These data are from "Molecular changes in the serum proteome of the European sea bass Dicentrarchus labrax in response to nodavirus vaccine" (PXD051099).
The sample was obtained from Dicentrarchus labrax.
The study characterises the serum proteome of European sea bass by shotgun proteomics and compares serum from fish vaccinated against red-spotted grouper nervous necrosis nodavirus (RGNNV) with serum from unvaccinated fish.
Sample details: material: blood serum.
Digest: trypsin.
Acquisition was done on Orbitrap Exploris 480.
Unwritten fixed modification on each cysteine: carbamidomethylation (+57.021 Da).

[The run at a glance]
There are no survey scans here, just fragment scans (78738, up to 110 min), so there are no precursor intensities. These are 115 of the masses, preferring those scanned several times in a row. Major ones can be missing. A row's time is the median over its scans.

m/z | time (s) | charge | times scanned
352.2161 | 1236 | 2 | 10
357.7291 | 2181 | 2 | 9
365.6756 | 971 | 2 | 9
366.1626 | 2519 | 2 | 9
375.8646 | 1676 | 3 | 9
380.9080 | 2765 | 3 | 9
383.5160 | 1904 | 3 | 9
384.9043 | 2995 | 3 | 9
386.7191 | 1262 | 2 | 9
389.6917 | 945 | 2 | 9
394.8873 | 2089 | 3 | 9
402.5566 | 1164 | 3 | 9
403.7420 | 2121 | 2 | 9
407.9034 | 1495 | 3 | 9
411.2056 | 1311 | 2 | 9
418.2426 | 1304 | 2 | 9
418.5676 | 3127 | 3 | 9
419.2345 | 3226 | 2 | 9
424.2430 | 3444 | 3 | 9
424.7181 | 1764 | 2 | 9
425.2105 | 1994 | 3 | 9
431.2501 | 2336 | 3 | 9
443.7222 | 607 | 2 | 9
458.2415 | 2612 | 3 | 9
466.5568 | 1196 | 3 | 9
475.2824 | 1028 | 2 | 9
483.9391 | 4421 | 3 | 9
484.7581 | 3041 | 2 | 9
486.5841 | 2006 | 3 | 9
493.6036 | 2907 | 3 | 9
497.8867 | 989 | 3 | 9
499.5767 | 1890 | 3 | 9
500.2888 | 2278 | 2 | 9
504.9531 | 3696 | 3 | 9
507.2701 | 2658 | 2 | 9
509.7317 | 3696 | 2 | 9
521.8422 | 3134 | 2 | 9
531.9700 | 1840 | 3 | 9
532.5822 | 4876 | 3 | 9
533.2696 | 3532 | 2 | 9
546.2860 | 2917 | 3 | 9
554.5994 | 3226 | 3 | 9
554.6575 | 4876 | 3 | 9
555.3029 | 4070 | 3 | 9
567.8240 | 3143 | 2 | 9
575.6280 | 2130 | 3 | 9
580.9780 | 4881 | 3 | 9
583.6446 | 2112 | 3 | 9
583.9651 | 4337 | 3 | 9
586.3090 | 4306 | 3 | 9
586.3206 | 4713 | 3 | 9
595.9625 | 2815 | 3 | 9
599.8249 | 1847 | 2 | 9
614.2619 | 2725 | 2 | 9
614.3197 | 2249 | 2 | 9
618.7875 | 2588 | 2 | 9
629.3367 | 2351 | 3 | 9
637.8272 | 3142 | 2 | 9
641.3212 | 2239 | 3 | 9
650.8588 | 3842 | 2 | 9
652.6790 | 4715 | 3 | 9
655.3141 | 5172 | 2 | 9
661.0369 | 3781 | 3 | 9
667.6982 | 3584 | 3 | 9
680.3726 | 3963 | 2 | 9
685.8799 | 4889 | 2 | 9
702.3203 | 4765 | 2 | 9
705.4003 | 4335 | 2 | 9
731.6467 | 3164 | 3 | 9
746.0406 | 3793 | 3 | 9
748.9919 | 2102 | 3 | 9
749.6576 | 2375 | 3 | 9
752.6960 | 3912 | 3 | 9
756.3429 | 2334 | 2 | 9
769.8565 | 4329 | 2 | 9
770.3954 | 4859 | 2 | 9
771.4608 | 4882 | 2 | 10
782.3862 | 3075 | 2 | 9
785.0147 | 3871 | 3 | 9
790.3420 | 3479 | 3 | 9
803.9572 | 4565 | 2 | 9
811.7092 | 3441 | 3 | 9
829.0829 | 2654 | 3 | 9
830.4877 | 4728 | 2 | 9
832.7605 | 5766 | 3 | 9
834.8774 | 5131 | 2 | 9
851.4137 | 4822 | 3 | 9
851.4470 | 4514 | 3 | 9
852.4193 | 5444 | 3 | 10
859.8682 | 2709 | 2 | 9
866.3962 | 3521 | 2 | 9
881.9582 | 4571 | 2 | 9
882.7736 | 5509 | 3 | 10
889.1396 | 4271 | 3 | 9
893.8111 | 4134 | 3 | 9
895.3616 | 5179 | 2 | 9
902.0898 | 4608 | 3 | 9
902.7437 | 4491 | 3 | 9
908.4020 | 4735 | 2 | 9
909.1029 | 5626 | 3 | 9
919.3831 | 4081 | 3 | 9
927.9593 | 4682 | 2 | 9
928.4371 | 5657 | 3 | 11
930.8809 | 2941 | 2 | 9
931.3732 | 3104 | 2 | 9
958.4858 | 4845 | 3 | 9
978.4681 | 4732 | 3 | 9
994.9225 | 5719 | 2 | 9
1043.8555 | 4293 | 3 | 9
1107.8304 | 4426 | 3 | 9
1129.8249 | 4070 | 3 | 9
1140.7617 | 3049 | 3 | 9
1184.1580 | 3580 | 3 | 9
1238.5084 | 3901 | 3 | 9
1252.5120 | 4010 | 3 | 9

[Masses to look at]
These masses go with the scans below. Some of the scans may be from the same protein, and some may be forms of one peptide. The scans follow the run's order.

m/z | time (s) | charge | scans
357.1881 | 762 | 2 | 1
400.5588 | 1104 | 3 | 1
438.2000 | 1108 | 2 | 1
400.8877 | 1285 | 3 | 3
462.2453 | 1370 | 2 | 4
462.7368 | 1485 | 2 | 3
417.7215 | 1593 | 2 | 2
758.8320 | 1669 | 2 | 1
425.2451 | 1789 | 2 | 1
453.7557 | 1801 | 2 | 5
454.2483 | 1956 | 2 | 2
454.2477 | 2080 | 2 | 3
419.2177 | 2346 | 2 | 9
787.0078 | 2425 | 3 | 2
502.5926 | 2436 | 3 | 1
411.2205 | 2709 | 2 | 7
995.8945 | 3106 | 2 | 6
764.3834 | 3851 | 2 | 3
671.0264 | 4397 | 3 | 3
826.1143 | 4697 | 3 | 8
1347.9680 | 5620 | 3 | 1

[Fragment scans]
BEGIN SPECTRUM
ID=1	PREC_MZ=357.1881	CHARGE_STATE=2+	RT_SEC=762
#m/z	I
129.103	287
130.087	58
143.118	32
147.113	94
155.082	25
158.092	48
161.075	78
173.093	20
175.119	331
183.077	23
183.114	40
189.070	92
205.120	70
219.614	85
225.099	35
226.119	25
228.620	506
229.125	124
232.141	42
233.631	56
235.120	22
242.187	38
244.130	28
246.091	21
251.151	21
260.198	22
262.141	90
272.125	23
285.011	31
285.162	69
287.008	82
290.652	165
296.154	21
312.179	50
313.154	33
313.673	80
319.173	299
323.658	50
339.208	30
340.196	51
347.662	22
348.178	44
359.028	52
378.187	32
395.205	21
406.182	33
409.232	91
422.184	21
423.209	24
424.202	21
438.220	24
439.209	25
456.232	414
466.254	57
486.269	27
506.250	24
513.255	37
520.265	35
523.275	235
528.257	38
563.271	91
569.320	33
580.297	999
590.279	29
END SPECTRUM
Peaks accounted for:
ion	m/z
y1-NH3	158.092
y1	175.119
y4-H2O²⁺	219.614
y4²⁺	228.620
y2	232.141
y5²⁺	285.162
y6²⁺	313.673
y3	319.173
b4	395.205
y4-H2O	438.220
y4-NH3	439.209
y4	456.232
y5	569.320
Shortlist:
* SGIHSGR | 99%
Apparently also in the isolation window: MGGGPHR (2+, m/z 356.17): b2 189.070, b3 246.091, y2 312.179, y3 409.232, y4 466.254, y5 523.275, y6 580.297

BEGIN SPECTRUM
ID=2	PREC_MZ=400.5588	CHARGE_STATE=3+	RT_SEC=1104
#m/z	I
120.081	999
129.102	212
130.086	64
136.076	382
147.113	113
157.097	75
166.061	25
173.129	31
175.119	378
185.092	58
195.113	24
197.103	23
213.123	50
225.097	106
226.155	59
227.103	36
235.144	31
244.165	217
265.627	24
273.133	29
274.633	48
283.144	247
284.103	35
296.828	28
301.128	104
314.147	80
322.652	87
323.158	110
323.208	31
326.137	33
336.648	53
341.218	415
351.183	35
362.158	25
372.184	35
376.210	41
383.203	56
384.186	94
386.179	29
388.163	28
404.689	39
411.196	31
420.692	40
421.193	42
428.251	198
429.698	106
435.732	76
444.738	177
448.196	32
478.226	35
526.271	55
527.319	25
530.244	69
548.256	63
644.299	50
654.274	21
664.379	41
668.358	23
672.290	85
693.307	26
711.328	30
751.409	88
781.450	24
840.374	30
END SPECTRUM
Peaks accounted for: no assignments
Shortlist: no confident match
Seems to contain ions of: FYHSHVSPPK (3+, m/z 400.20): y1 147.113, y2 244.165, y3 341.218, y4 428.251, b3 448.196, y5 527.319, y6 664.379, b5 672.290, y7 751.409

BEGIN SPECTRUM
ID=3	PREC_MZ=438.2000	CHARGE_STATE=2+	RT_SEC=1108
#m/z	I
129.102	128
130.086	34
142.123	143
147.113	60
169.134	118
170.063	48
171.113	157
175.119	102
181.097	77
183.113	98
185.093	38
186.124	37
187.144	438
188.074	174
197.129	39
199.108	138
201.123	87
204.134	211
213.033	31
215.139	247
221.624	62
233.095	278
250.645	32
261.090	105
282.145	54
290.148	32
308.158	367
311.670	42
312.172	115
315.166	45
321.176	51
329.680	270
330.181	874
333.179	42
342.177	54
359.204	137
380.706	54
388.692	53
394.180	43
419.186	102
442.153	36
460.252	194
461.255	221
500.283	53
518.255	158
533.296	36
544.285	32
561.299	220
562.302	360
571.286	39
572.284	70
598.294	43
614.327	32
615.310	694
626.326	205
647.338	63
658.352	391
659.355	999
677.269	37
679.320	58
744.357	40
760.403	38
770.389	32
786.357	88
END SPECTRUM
Peaks accounted for:
ion	m/z
a2	233.095
b2	261.090
y2	290.148
y5²⁺	308.158
y3	419.186
y4	518.255
y5-NH3	598.294
y5	615.310
y6	744.357
Shortlist:
* MEPVERD | 98%

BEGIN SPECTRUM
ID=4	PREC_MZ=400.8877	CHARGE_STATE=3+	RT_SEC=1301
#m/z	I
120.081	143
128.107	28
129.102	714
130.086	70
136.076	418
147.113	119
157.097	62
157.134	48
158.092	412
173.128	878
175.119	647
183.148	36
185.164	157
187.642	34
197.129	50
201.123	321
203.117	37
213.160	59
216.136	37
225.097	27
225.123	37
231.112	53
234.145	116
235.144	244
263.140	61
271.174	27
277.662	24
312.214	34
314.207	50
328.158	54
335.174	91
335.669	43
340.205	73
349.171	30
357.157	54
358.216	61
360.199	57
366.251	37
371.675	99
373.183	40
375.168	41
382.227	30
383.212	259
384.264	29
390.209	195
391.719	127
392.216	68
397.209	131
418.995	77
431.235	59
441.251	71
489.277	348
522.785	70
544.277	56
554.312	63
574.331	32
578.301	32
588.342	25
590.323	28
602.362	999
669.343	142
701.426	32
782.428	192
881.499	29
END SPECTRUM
Peaks accounted for:
ion	m/z
a2	129.102
Y immonium	136.076
b2	157.097
y1-NH3	158.092
y1	175.119
y4²⁺	277.662
y5²⁺	335.174
y6²⁺	391.719
y7²⁺	441.251
y8²⁺	522.785
y4	554.312
y5	669.343
y6	782.428
y7	881.499
Shortlist:
* GVYVLN(deam)NKHR | 98%

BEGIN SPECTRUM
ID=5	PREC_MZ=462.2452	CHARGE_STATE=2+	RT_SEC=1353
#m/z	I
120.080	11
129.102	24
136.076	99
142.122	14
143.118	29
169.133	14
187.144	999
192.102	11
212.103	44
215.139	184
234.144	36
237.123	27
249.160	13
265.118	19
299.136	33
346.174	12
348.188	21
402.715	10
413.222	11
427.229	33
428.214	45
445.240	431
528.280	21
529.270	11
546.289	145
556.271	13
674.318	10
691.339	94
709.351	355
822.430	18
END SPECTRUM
Peaks accounted for:
ion	m/z
y1-H2O	129.102
Y immonium	136.076
a2	187.144
PN internal	212.103
b2	215.139
y2	234.144
YT-CO internal	237.123
YT internal	265.118
PNS internal	299.136
y6-H2O²⁺	346.174
y3	348.188
y7-H2O²⁺	402.715
y4-H2O	427.229
y4-NH3	428.214
y4	445.240
y5-H2O	528.280
y5	546.289
y6-H2O	691.339
y6	709.351
y7	822.430
Shortlist:
* TLYTPNSK | 99%

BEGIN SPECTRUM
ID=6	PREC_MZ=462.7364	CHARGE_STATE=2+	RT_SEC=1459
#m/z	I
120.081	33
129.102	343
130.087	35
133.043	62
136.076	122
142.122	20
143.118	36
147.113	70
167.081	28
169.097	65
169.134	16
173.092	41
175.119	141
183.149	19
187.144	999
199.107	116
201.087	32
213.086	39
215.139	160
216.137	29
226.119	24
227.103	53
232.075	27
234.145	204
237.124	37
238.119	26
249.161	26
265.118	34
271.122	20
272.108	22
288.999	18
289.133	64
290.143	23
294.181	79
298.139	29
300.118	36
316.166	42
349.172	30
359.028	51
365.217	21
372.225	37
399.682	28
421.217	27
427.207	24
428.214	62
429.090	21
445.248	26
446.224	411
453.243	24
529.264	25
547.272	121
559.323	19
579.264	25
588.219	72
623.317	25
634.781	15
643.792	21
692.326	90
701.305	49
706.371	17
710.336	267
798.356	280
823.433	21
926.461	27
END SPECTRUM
Compared with scan 5, this peptide measures about 0.98 Da heavier. The peaks in common include scan 5's b2 and y2. Moved by the same mass: scan 5's y3 to 349.172, y4 to 446.224, y5 to 547.272, y6 to 710.336.
Peaks accounted for:
ion	m/z
y1-H2O	129.102
y1-NH3	130.087
Y immonium	136.076
y1	147.113
a2	187.144
TP internal	199.107
PN(deam) internal	213.086
b2	215.139
y2-H2O	216.137
y2	234.145
YT-CO internal	237.124
YT internal	265.118
PN(deam)S internal	300.118
y3	349.172
y4-H2O	428.214
y4	446.224
y5-H2O	529.264
y5	547.272
y6-H2O	692.326
y6	710.336
Shortlist:
* TLYTPN(deam)SK | 99%

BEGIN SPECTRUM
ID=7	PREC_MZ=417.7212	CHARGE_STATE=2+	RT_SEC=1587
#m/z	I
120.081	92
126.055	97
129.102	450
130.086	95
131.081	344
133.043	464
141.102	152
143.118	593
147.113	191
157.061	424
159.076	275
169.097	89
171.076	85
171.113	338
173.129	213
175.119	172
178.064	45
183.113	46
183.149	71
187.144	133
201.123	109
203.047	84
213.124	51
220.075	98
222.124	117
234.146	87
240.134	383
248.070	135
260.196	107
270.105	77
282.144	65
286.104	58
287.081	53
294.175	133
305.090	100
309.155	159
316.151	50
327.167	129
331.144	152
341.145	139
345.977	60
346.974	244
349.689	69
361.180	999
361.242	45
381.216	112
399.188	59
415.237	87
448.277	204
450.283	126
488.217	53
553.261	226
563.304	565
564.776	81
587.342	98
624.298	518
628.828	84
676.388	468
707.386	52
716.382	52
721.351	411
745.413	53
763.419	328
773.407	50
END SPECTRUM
Peaks accounted for:
ion	m/z
F immonium	120.081
y1-H2O	129.102
y1-NH3	130.086
y1	147.113
a2	183.149
y2	234.146
PAGD internal	341.145
y7²⁺	361.180
y3	381.216
PAGDF internal	488.217
y5	553.261
y6	624.298
y7	721.351
Shortlist:
* IPAGDFSK | 99%

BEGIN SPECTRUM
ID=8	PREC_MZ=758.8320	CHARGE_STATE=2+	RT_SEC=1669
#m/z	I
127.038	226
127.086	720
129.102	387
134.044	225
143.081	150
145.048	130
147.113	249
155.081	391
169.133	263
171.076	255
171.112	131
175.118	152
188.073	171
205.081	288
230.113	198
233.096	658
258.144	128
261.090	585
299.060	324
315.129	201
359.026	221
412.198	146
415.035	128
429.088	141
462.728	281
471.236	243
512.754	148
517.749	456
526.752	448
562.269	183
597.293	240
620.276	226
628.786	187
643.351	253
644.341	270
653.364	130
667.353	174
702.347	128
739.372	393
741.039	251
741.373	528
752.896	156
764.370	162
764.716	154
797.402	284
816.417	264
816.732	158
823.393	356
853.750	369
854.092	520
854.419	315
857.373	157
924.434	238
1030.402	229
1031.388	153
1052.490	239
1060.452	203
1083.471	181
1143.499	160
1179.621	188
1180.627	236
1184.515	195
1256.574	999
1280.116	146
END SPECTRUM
Compared with scan 3, this peptide measures about 641.26 Da heavier. Shared peaks include scan 3's b2. Moved by the same mass, divided by the ion's charge: scan 3's y3 to 1060.452 (y9 here), y5 to 1256.574 (y11 here), y5²⁺ to 628.786 (y11²⁺ here).
Peaks accounted for:
ion	m/z
y1	134.044
y2	205.081
a2	233.096
b2	261.090
y3-H2O	315.129
PVERD internal	597.293
y11-NH3²⁺	620.276
y11²⁺	628.786
b7	857.373
y9	1060.452
b9	1083.471
b10	1184.515
y11	1256.574
Shortlist:
* MEPVERDPETQAD | 99%

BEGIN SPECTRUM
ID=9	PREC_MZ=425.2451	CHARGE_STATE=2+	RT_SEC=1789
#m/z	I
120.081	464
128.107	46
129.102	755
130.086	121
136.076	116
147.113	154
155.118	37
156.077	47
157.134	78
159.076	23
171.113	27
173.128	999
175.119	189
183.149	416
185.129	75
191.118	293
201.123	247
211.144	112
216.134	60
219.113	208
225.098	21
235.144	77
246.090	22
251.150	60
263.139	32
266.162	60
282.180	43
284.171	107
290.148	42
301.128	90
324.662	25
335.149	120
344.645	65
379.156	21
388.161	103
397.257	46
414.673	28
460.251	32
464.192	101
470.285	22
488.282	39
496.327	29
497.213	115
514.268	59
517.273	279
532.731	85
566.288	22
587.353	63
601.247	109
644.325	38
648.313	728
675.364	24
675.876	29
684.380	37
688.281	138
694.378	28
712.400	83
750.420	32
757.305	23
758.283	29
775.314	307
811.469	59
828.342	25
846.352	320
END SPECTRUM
Peaks accounted for:
ion	m/z
y1-H2O	129.102
y1-NH3	130.086
Y immonium	136.076
y1	147.113
a2	235.144
b2	263.139
y4	488.282
y5	587.353
y6	750.420
Shortlist:
* VYVLNNK | 60%

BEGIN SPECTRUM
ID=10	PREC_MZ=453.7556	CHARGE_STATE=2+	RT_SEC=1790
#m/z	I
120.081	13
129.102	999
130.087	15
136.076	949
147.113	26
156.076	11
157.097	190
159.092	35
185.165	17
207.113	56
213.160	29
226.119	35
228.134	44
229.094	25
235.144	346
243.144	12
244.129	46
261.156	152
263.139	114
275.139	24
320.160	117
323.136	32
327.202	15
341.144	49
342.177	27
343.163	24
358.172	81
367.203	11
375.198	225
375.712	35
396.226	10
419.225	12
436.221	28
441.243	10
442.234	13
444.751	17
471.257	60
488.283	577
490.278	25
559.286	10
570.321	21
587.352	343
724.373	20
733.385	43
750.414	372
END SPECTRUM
Compared with scan 4, the neutral mass is about 294.14 Da lighter. Recurring here: that scan's b2. Shifted by that mass, divided by the ion's charge: scan 4's y5 to 375.198 (y3 here), y6 to 488.283 (y4 here), y7 to 587.352 (y5 here), y8²⁺ to 375.712 (y6²⁺ here).
Peaks accounted for:
ion	m/z
a2	129.102
y1-NH3	130.087
Y immonium	136.076
y1	147.113
b2	157.097
VL-CO internal	185.165
VL internal	213.160
LN internal	228.134
NN internal	229.094
VY-CO internal	235.144
y2-H2O	243.144
y2-NH3	244.129
y2	261.156
VY internal	263.139
b3	320.160
VLN internal	327.202
LNN internal	342.177
y3-NH3	358.172
y3	375.198
y6²⁺	375.712
b4	419.225
VLNN internal	441.243
p-H2O²⁺	444.751
y4-NH3	471.257
y4	488.283
y5-NH3	570.321
y5	587.352
y6-NH3	733.385
y6	750.414
Shortlist:
* GVYVLNNK | 99%

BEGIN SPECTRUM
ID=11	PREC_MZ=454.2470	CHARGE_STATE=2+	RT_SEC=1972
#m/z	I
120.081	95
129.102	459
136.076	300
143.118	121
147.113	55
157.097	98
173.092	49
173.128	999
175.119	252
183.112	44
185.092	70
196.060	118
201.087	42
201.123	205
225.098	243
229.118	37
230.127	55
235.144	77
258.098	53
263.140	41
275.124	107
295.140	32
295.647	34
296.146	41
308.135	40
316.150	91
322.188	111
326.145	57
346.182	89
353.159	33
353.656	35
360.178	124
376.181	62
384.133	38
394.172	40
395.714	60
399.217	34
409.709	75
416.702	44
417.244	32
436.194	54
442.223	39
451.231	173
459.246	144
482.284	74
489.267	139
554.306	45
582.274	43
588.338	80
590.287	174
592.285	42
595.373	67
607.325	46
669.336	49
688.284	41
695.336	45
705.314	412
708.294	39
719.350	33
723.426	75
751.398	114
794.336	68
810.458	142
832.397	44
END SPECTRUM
Against scan 10, this peptide measures about 0.98 Da heavier. The peaks in common include scan 10's b2 and y1. Moved by the same mass: scan 10's y3 to 376.181, y4 to 489.267, y5 to 588.338, y6 to 751.398.
Peaks accounted for:
ion	m/z
a2	129.102
Y immonium	136.076
y1	147.113
b2	157.097
y3	376.181
y4	489.267
y5	588.338
y6	751.398
Shortlist:
* GVYVLNN(deam)K | 50%
* GVYVLN(deam)NK | 25%
Same sequence; the site is what is uncertain.

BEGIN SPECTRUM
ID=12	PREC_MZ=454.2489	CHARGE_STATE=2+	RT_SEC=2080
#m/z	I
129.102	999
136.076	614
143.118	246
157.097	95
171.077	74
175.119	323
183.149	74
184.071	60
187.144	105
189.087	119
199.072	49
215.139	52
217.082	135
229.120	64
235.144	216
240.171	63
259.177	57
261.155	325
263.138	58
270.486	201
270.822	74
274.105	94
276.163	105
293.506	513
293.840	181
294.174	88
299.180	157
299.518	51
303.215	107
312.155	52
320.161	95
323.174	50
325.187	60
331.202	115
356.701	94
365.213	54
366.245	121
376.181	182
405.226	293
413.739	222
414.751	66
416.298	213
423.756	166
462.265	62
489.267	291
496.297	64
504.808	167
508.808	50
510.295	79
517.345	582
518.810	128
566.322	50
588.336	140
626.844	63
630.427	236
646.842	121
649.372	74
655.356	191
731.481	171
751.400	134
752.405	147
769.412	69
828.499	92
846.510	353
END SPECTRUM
Against scan 10, the neutral mass is about 0.99 Da heavier. Shared peaks include scan 10's b2, b3 and y2. Shifted by that mass: that scan's y3 to 376.181, y4 to 489.267, y5 to 588.336, y6 to 751.400.
Peaks accounted for:
ion	m/z
a2	129.102
Y immonium	136.076
b2	157.097
y2	261.155
b3	320.161
y3	376.181
y4	489.267
y5	588.336
y6	751.400
Shortlist:
* GVYVLN(deam)NK | 90%
* GVYVLNN(deam)K | 5%
Same sequence; the site is what is uncertain.

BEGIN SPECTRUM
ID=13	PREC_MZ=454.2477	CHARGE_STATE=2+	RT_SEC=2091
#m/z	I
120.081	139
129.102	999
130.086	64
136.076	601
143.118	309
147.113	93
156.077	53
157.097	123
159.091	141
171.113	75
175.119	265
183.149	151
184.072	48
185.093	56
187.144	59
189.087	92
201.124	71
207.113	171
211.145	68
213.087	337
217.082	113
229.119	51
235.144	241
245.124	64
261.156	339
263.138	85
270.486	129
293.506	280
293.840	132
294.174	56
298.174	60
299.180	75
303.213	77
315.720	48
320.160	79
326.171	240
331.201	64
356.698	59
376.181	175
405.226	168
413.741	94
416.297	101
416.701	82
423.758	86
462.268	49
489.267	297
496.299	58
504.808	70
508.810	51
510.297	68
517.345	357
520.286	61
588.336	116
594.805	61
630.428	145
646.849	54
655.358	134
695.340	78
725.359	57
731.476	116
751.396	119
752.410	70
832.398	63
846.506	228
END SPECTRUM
Same precursor as scan 12 and at about the same time. Shared peaks include that scan's b2, b3, y2, y3, y4, y5 and y6.
Peaks accounted for:
ion	m/z
a2	129.102
y1-NH3	130.086
Y immonium	136.076
y1	147.113
b2	157.097
y2	261.156
b3	320.160
y3	376.181
y4	489.267
y5	588.336
y6	751.396
Shortlist:
* GVYVLN(deam)NK | 95%

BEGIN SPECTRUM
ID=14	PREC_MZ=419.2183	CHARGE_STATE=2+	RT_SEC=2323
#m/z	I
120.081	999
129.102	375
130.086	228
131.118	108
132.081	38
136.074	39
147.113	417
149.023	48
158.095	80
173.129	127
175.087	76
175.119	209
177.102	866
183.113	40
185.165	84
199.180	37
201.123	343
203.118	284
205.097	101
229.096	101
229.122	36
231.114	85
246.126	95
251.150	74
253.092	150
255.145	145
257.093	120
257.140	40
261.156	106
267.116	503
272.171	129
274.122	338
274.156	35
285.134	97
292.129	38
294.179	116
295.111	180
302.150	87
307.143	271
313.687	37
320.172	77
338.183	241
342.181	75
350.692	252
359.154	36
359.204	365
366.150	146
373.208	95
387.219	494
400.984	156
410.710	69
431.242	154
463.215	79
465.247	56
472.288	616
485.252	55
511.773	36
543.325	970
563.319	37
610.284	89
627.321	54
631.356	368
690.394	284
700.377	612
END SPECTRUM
Peaks accounted for:
ion	m/z
F immonium	120.081
y1	175.119
b2-CH4SO	231.114
y2-NH3	255.145
a2	267.116
y2	272.171
b2	295.111
b3-CH4SO	302.150
y3-NH3	342.181
y3	359.204
b3	366.150
p-CH4SO²⁺	387.219
y4	472.288
y5	543.325
y6	690.394
Shortlist:
* M(ox)FALSPR | 99%

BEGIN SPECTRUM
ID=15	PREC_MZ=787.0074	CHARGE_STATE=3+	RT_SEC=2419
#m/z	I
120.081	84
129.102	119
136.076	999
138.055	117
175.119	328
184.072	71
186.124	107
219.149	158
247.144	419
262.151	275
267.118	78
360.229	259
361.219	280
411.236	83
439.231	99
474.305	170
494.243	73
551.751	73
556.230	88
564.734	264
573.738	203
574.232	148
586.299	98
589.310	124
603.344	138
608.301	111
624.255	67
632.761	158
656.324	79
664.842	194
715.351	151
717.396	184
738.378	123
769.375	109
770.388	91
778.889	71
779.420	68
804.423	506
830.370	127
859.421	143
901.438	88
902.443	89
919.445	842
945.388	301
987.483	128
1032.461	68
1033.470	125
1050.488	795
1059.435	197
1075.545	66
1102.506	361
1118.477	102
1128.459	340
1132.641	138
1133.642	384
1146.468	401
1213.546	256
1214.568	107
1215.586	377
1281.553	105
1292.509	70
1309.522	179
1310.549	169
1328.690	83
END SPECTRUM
Peaks accounted for:
ion	m/z
Y immonium	136.076
y1	175.119
a2	186.124
y2	262.151
y3	361.219
y4	474.305
b10-H2O²⁺	564.734
b10²⁺	573.738
b5	586.299
y5	603.344
b6	715.351
y6	717.396
y7	804.423
b7	830.370
y8-H2O	901.438
y8-H2O isotope	902.443
y8	919.445
b8	945.388
y9-H2O	1032.461
y9-NH3	1033.470
y9	1050.488
b9	1059.435
a10	1118.477
b10-H2O	1128.459
b10	1146.468
y10	1213.546
b11-NH3	1292.509
b11	1309.522
Shortlist:
* NVRSEEDDNSYMDSNEIVSR | 99%

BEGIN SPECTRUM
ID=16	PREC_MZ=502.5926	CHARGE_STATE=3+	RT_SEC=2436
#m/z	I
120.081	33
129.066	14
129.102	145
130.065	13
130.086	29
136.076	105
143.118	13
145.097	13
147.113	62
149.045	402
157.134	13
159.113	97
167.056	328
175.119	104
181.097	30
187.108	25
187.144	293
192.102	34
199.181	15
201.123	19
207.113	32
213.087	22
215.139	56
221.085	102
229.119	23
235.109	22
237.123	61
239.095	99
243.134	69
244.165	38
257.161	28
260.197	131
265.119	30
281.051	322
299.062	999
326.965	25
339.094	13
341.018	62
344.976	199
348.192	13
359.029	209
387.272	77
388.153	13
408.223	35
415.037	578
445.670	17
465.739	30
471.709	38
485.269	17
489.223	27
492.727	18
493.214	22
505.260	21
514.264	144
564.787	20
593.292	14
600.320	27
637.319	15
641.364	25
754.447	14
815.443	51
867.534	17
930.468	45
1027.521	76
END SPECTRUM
Relative to scan 6, this peptide measures about 581.30 Da heavier. The peaks in common include scan 6's b2. Moved by the same mass: that scan's y2 to 815.443 (y6 here), y3 to 930.468 (y7 here), y4 to 1027.521 (y8 here).
Peaks accounted for:
ion	m/z
Y immonium	136.076
y1	175.119
a2	187.144
b2	215.139
y6²⁺	408.223
y7²⁺	465.739
y8-H2O²⁺	505.260
y8²⁺	514.264
y9²⁺	564.787
y4	600.320
y10-H2O²⁺	637.319
y6	815.443
y7	930.468
y8	1027.521
Shortlist:
* TLYTPN(deam)SKVYYR | 90%

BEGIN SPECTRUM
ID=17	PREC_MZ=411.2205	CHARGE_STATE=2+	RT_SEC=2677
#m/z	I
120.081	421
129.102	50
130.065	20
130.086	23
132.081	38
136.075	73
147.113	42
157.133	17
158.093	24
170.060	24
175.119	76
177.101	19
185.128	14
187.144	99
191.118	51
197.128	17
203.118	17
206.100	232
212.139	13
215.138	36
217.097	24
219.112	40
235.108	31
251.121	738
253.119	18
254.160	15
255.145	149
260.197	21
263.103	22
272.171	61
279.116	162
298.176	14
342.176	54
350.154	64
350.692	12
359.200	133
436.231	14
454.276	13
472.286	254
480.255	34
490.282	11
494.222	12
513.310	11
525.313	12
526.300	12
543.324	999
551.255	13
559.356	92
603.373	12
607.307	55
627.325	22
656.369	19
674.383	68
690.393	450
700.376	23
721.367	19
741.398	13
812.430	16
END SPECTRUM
Compared with scan 14, this peptide measures about 16.00 Da lighter. Recurring here: scan 14's y1, y2, y3, y4, y5 and y6. Shifted by that mass: scan 14's b2 to 279.116, b3 to 350.154.
Peaks accounted for:
ion	m/z
F immonium	120.081
AL-CO internal	157.133
y1-NH3	158.093
y1	175.119
AL internal	185.128
FA-CO internal	191.118
FA internal	219.112
a2	251.121
y2-H2O	254.160
y2-NH3	255.145
y2	272.171
b2	279.116
LSP internal	298.176
y3-NH3	342.176
b3	350.154
y3	359.200
y4-H2O	454.276
y4	472.286
y5-H2O	525.313
y5-NH3	526.300
y5	543.324
y6	690.393
Shortlist:
* MFALSPR | 99%

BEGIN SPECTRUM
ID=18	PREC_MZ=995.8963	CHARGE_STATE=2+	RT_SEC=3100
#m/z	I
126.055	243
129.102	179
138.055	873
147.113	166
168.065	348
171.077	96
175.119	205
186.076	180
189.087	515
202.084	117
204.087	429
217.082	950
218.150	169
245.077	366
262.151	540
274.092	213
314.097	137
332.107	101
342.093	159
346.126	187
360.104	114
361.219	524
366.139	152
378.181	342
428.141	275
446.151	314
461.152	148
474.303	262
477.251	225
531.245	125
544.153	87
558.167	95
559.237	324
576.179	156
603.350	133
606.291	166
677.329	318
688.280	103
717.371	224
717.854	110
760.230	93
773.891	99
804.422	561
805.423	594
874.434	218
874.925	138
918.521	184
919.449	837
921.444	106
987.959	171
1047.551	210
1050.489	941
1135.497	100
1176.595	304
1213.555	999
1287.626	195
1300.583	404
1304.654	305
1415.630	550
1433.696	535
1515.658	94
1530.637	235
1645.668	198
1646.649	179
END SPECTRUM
Against scan 15, this peptide measures about 368.22 Da lighter. Shared peaks include that scan's y2, y3, y4, y5, y7, y8, y9 and y10.
Peaks accounted for:
ion	m/z
y1	175.119
a2	189.087
SN internal	202.084
b2	217.082
ED internal	245.077
y2	262.151
EDD-H2O internal	342.093
b3	346.126
EDD internal	360.104
y3	361.219
DSNE internal	446.151
b4	461.152
y4	474.303
b5-H2O	558.167
b5	576.179
y5	603.350
b7-H2O	760.230
y7	804.422
y8	919.449
y9	1050.489
y10	1213.555
y11	1300.583
y13	1530.637
y14	1645.668
Shortlist:
* SEEDDN(deam)SYMDSNEIVSR | 99%

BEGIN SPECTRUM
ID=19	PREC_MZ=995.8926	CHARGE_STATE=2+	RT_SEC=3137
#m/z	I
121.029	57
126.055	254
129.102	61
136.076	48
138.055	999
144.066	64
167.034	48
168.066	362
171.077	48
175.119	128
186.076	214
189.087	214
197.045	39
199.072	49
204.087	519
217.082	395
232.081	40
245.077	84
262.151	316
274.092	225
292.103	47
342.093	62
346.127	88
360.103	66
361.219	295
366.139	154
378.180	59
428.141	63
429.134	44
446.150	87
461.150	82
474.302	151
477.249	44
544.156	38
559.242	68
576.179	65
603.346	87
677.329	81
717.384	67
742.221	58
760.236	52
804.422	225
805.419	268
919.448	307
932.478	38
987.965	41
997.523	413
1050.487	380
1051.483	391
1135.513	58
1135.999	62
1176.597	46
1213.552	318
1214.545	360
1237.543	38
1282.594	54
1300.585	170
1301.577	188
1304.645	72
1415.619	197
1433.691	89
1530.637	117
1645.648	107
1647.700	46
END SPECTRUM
Same precursor as scan 18. Recurring here: scan 18's y4, y5, y7, y8, y9, y10, y11 and y13.
Peaks accounted for:
ion	m/z
Y immonium	136.076
y1	175.119
a2	189.087
b2-H2O	199.072
b2	217.082
y2	262.151
EDD-H2O internal	342.093
b3	346.127
EDD internal	360.103
y3	361.219
DSNE internal	446.150
b4	461.150
y4	474.302
b5	576.179
y5	603.346
y6	717.384
y7	804.422
y8	919.448
y9	1050.487
y9 isotope	1051.483
y10	1213.552
y10 isotope	1214.545
y11	1300.585
y11 isotope	1301.577
y12	1415.619
y13	1530.637
Shortlist:
* SEEDDN(deam)SYMDSNEIVSR | 98%

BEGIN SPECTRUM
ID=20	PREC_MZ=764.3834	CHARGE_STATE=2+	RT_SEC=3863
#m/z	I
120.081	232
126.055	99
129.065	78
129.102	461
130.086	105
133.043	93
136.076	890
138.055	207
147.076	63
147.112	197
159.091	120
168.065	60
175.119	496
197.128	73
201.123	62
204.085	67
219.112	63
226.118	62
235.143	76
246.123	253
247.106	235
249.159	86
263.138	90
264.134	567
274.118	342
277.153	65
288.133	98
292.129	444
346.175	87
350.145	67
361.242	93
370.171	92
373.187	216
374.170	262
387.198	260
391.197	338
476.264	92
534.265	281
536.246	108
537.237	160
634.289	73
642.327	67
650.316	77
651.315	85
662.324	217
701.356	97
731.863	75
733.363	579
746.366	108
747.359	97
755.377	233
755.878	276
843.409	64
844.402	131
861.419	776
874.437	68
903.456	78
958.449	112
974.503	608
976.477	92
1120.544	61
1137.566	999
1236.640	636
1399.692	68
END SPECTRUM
Peaks accounted for:
ion	m/z
F immonium	120.081
Y immonium	136.076
y1	175.119
YV-CO internal	235.143
YL-CO internal	249.159
YV internal	263.138
a2	264.134
b2-H2O	274.118
YL internal	277.153
b2	292.129
y3-NH3	370.171
b3-H2O	373.187
b3-NH3	374.170
y3	387.198
b3	391.197
y4	534.265
b4-H2O	536.246
b4-NH3	537.237
b5-NH3	650.316
y5	662.324
y6	733.363
p-H2O²⁺	755.377
p-H2O²⁺ isotope	755.878
y7-H2O	843.409
y7	861.419
y8	974.503
y9-NH3	1120.544
y9	1137.566
y10	1236.640
y11	1399.692
Shortlist:
* QYVYLQAQFPDR | 99%

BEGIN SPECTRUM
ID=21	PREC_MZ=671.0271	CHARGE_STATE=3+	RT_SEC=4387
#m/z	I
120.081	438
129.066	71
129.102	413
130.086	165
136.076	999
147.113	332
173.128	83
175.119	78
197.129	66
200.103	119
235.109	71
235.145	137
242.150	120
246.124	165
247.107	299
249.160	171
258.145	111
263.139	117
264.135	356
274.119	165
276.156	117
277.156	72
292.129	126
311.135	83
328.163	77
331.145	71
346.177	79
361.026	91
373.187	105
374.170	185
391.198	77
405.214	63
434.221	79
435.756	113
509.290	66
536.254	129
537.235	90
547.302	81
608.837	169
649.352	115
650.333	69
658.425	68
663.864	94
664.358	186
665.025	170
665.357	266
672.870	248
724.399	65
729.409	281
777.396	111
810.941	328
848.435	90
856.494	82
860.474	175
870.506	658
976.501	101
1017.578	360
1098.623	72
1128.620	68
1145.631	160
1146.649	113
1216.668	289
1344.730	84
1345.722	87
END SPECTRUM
Relative to scan 20, this peptide measures about 483.31 Da heavier. Recurring here: scan 20's b2 and b3. Shifted by that mass: scan 20's y1 to 658.425 (y5 here), y3 to 870.506 (y7 here), y4 to 1017.578 (y8 here), y5 to 1145.631 (y9 here), y6 to 1216.668 (y10 here).
Peaks accounted for:
ion	m/z
F immonium	120.081
y1-H2O	129.102
y1-NH3	130.086
Y immonium	136.076
y1	147.113
QA internal	200.103
YV-CO internal	235.145
LQ internal	242.150
YL-CO internal	249.160
y2-H2O	258.145
YV internal	263.139
a2	264.135
b2-H2O	274.119
y2	276.156
YL internal	277.156
b2	292.129
QAQ internal	328.163
b3-H2O	373.187
b3-NH3	374.170
b3	391.198
YLQ internal	405.214
y7²⁺	435.756
y8²⁺	509.290
b4-H2O	536.254
b4-NH3	537.235
y10²⁺	608.837
y5	658.425
y11-H2O²⁺	663.864
y11-NH3²⁺	664.358
p-H2O³⁺	665.025
p-NH3³⁺	665.357
y11²⁺	672.870
PDRLLE internal	724.399
y12²⁺	729.409
b6-H2O	777.396
y13²⁺	810.941
b7-H2O	848.435
y14²⁺	860.474
y7	870.506
y8	1017.578
y9	1145.631
y10	1216.668
y11	1344.730
y11 isotope	1345.722
Shortlist:
* QYVYLQAQFPDRLLEK | 99%

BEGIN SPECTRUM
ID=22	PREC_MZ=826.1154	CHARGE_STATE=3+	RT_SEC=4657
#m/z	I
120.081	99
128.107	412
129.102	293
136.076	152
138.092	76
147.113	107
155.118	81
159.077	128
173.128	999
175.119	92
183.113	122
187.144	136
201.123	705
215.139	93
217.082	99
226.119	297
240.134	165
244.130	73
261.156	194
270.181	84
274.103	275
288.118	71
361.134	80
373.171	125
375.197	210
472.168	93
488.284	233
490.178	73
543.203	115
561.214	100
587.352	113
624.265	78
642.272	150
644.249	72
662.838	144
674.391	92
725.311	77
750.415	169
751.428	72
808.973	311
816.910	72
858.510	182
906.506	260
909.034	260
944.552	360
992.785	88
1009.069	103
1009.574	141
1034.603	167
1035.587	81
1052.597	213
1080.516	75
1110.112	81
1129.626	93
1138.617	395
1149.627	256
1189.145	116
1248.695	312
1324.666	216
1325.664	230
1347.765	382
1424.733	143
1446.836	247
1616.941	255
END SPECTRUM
Compared with scan 10, the neutral mass is about 1569.83 Da heavier. Shared peaks include that scan's y1, y2, y3, y4, y5 and y6.
Peaks accounted for:
ion	m/z
y1-H2O	129.102
Y immonium	136.076
y1	147.113
TG internal	159.077
a2	173.128
b2-H2O	183.113
b2	201.123
SE internal	217.082
b3-H2O	240.134
y2-NH3	244.130
y2	261.156
VGL internal	270.181
TGD internal	274.103
SEA internal	288.118
TGDS internal	361.134
b4	373.171
y3	375.197
y4	488.284
y5	587.352
b7-H2O	642.272
y12²⁺	674.391
y6	750.415
y15²⁺	808.973
y16²⁺	858.510
y8	906.506
y17²⁺	909.034
y18²⁺	944.552
y19²⁺	1009.069
y19²⁺ isotope	1009.574
y9	1034.603
y20²⁺	1052.597
y21²⁺	1110.112
y22²⁺	1138.617
y10	1149.627
y23²⁺	1189.145
y11	1248.695
y12	1347.765
b15-H2O	1424.733
y13	1446.836
y15	1616.941
Shortlist:
* VTGDSEATVGLVVVDKGVYVLNNK | 99%

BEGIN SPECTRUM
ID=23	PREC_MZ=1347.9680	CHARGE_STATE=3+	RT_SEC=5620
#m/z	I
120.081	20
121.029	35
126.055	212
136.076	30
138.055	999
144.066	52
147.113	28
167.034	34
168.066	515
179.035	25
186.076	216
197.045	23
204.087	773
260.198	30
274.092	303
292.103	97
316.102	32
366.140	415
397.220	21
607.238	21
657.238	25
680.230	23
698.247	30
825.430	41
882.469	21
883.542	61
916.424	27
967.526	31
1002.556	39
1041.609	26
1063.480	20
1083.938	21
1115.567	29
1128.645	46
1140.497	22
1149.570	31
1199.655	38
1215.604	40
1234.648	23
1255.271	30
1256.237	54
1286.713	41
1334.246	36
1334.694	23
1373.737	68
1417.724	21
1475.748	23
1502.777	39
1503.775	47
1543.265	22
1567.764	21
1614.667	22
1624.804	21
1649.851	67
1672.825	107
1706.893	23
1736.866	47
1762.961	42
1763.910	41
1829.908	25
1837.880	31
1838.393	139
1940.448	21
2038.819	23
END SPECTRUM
Peaks accounted for:
ion	m/z
F immonium	120.081
Y immonium	136.076
y1	147.113
y2	260.198
b6-H2O	680.230
b6	698.247
y15²⁺	825.430
y7	883.542
y19²⁺	1002.556
y9	1041.609
b21²⁺	1083.938
y10	1128.645
b22²⁺	1140.497
y11	1199.655
y36³⁺	1255.271
y12	1286.713
y13	1373.737
y14	1502.777
y14 isotope	1503.775
y15	1649.851
y32²⁺	1672.825
y16	1762.961
b19	2038.819
Shortlist:
* YDTGCTPGGGKDSMSVFYDAGLLFESSASGTPIRQELK | 90%

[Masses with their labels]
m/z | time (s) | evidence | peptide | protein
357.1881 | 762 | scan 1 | SGIHSGR | Complement component c3-1 (F8R8R0)
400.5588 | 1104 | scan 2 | not assigned | -
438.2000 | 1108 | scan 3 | MEPVERD | Complement component c3-1 (F8R8R0)
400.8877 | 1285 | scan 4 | GVYVLN(deam)NKHR | a variant or close relative of Complement component c3-1 (F8R8R0)
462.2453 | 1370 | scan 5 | TLYTPNSK | Complement component c3-1 (F8R8R0)
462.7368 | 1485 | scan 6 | TLYTPN(deam)SK | Complement component c3-1 (F8R8R0)
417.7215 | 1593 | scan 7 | IPAGDFSK | Complement component c3-1 (F8R8R0)
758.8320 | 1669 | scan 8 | MEPVERDPETQAD | Complement component c3-1 (F8R8R0)
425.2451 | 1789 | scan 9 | VYVLNNK (uncertain) | a variant or close relative of Complement component c3-1 (F8R8R0), if the peptide is right
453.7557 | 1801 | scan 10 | GVYVLNNK | a variant or close relative of Complement component c3-1 (F8R8R0)
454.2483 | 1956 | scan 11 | GVYVLNN(deam)K (uncertain) | a variant or close relative of Complement component c3-1 (F8R8R0), if the peptide is right
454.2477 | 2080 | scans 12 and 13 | GVYVLN(deam)NK | a variant or close relative of Complement component c3-1 (F8R8R0)
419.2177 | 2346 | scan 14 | M(ox)FALSPR | Complement component c3-1 (F8R8R0)
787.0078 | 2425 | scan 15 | NVRSEEDDNSYMDSNEIVSR | a variant or close relative of Complement component c3-1 (F8R8R0)
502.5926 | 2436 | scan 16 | TLYTPN(deam)SKVYYR | Complement component c3-1 (F8R8R0)
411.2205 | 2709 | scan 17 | MFALSPR | Complement component c3-1 (F8R8R0)
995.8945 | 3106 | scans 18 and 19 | SEEDDN(deam)SYMDSNEIVSR | a variant or close relative of Complement component c3-1 (F8R8R0)
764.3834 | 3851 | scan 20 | QYVYLQAQFPDR | a variant or close relative of Complement component c3-1 (F8R8R0)
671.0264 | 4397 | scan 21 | QYVYLQAQFPDRLLEK | a variant or close relative of Complement component c3-1 (F8R8R0)
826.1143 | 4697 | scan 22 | VTGDSEATVGLVVVDKGVYVLNNK | a variant or close relative of Complement component c3-1 (F8R8R0)
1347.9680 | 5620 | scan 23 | YDTGCTPGGGKDSMSVFYDAGLLFESSASGTPIRQELK | a variant or close relative of Complement component c3-1 (F8R8R0)

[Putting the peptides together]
- Scans 1, 3, 4, 5, 6, 7, 8, 10, 12, 13, 14, 15, 16, 17, 18, 19, 20, 21, 22 and 23: 15 peptides of Complement component c3-1 (C3, F8R8R0) or of its close relatives. Scans 9 and 11 may belong here too.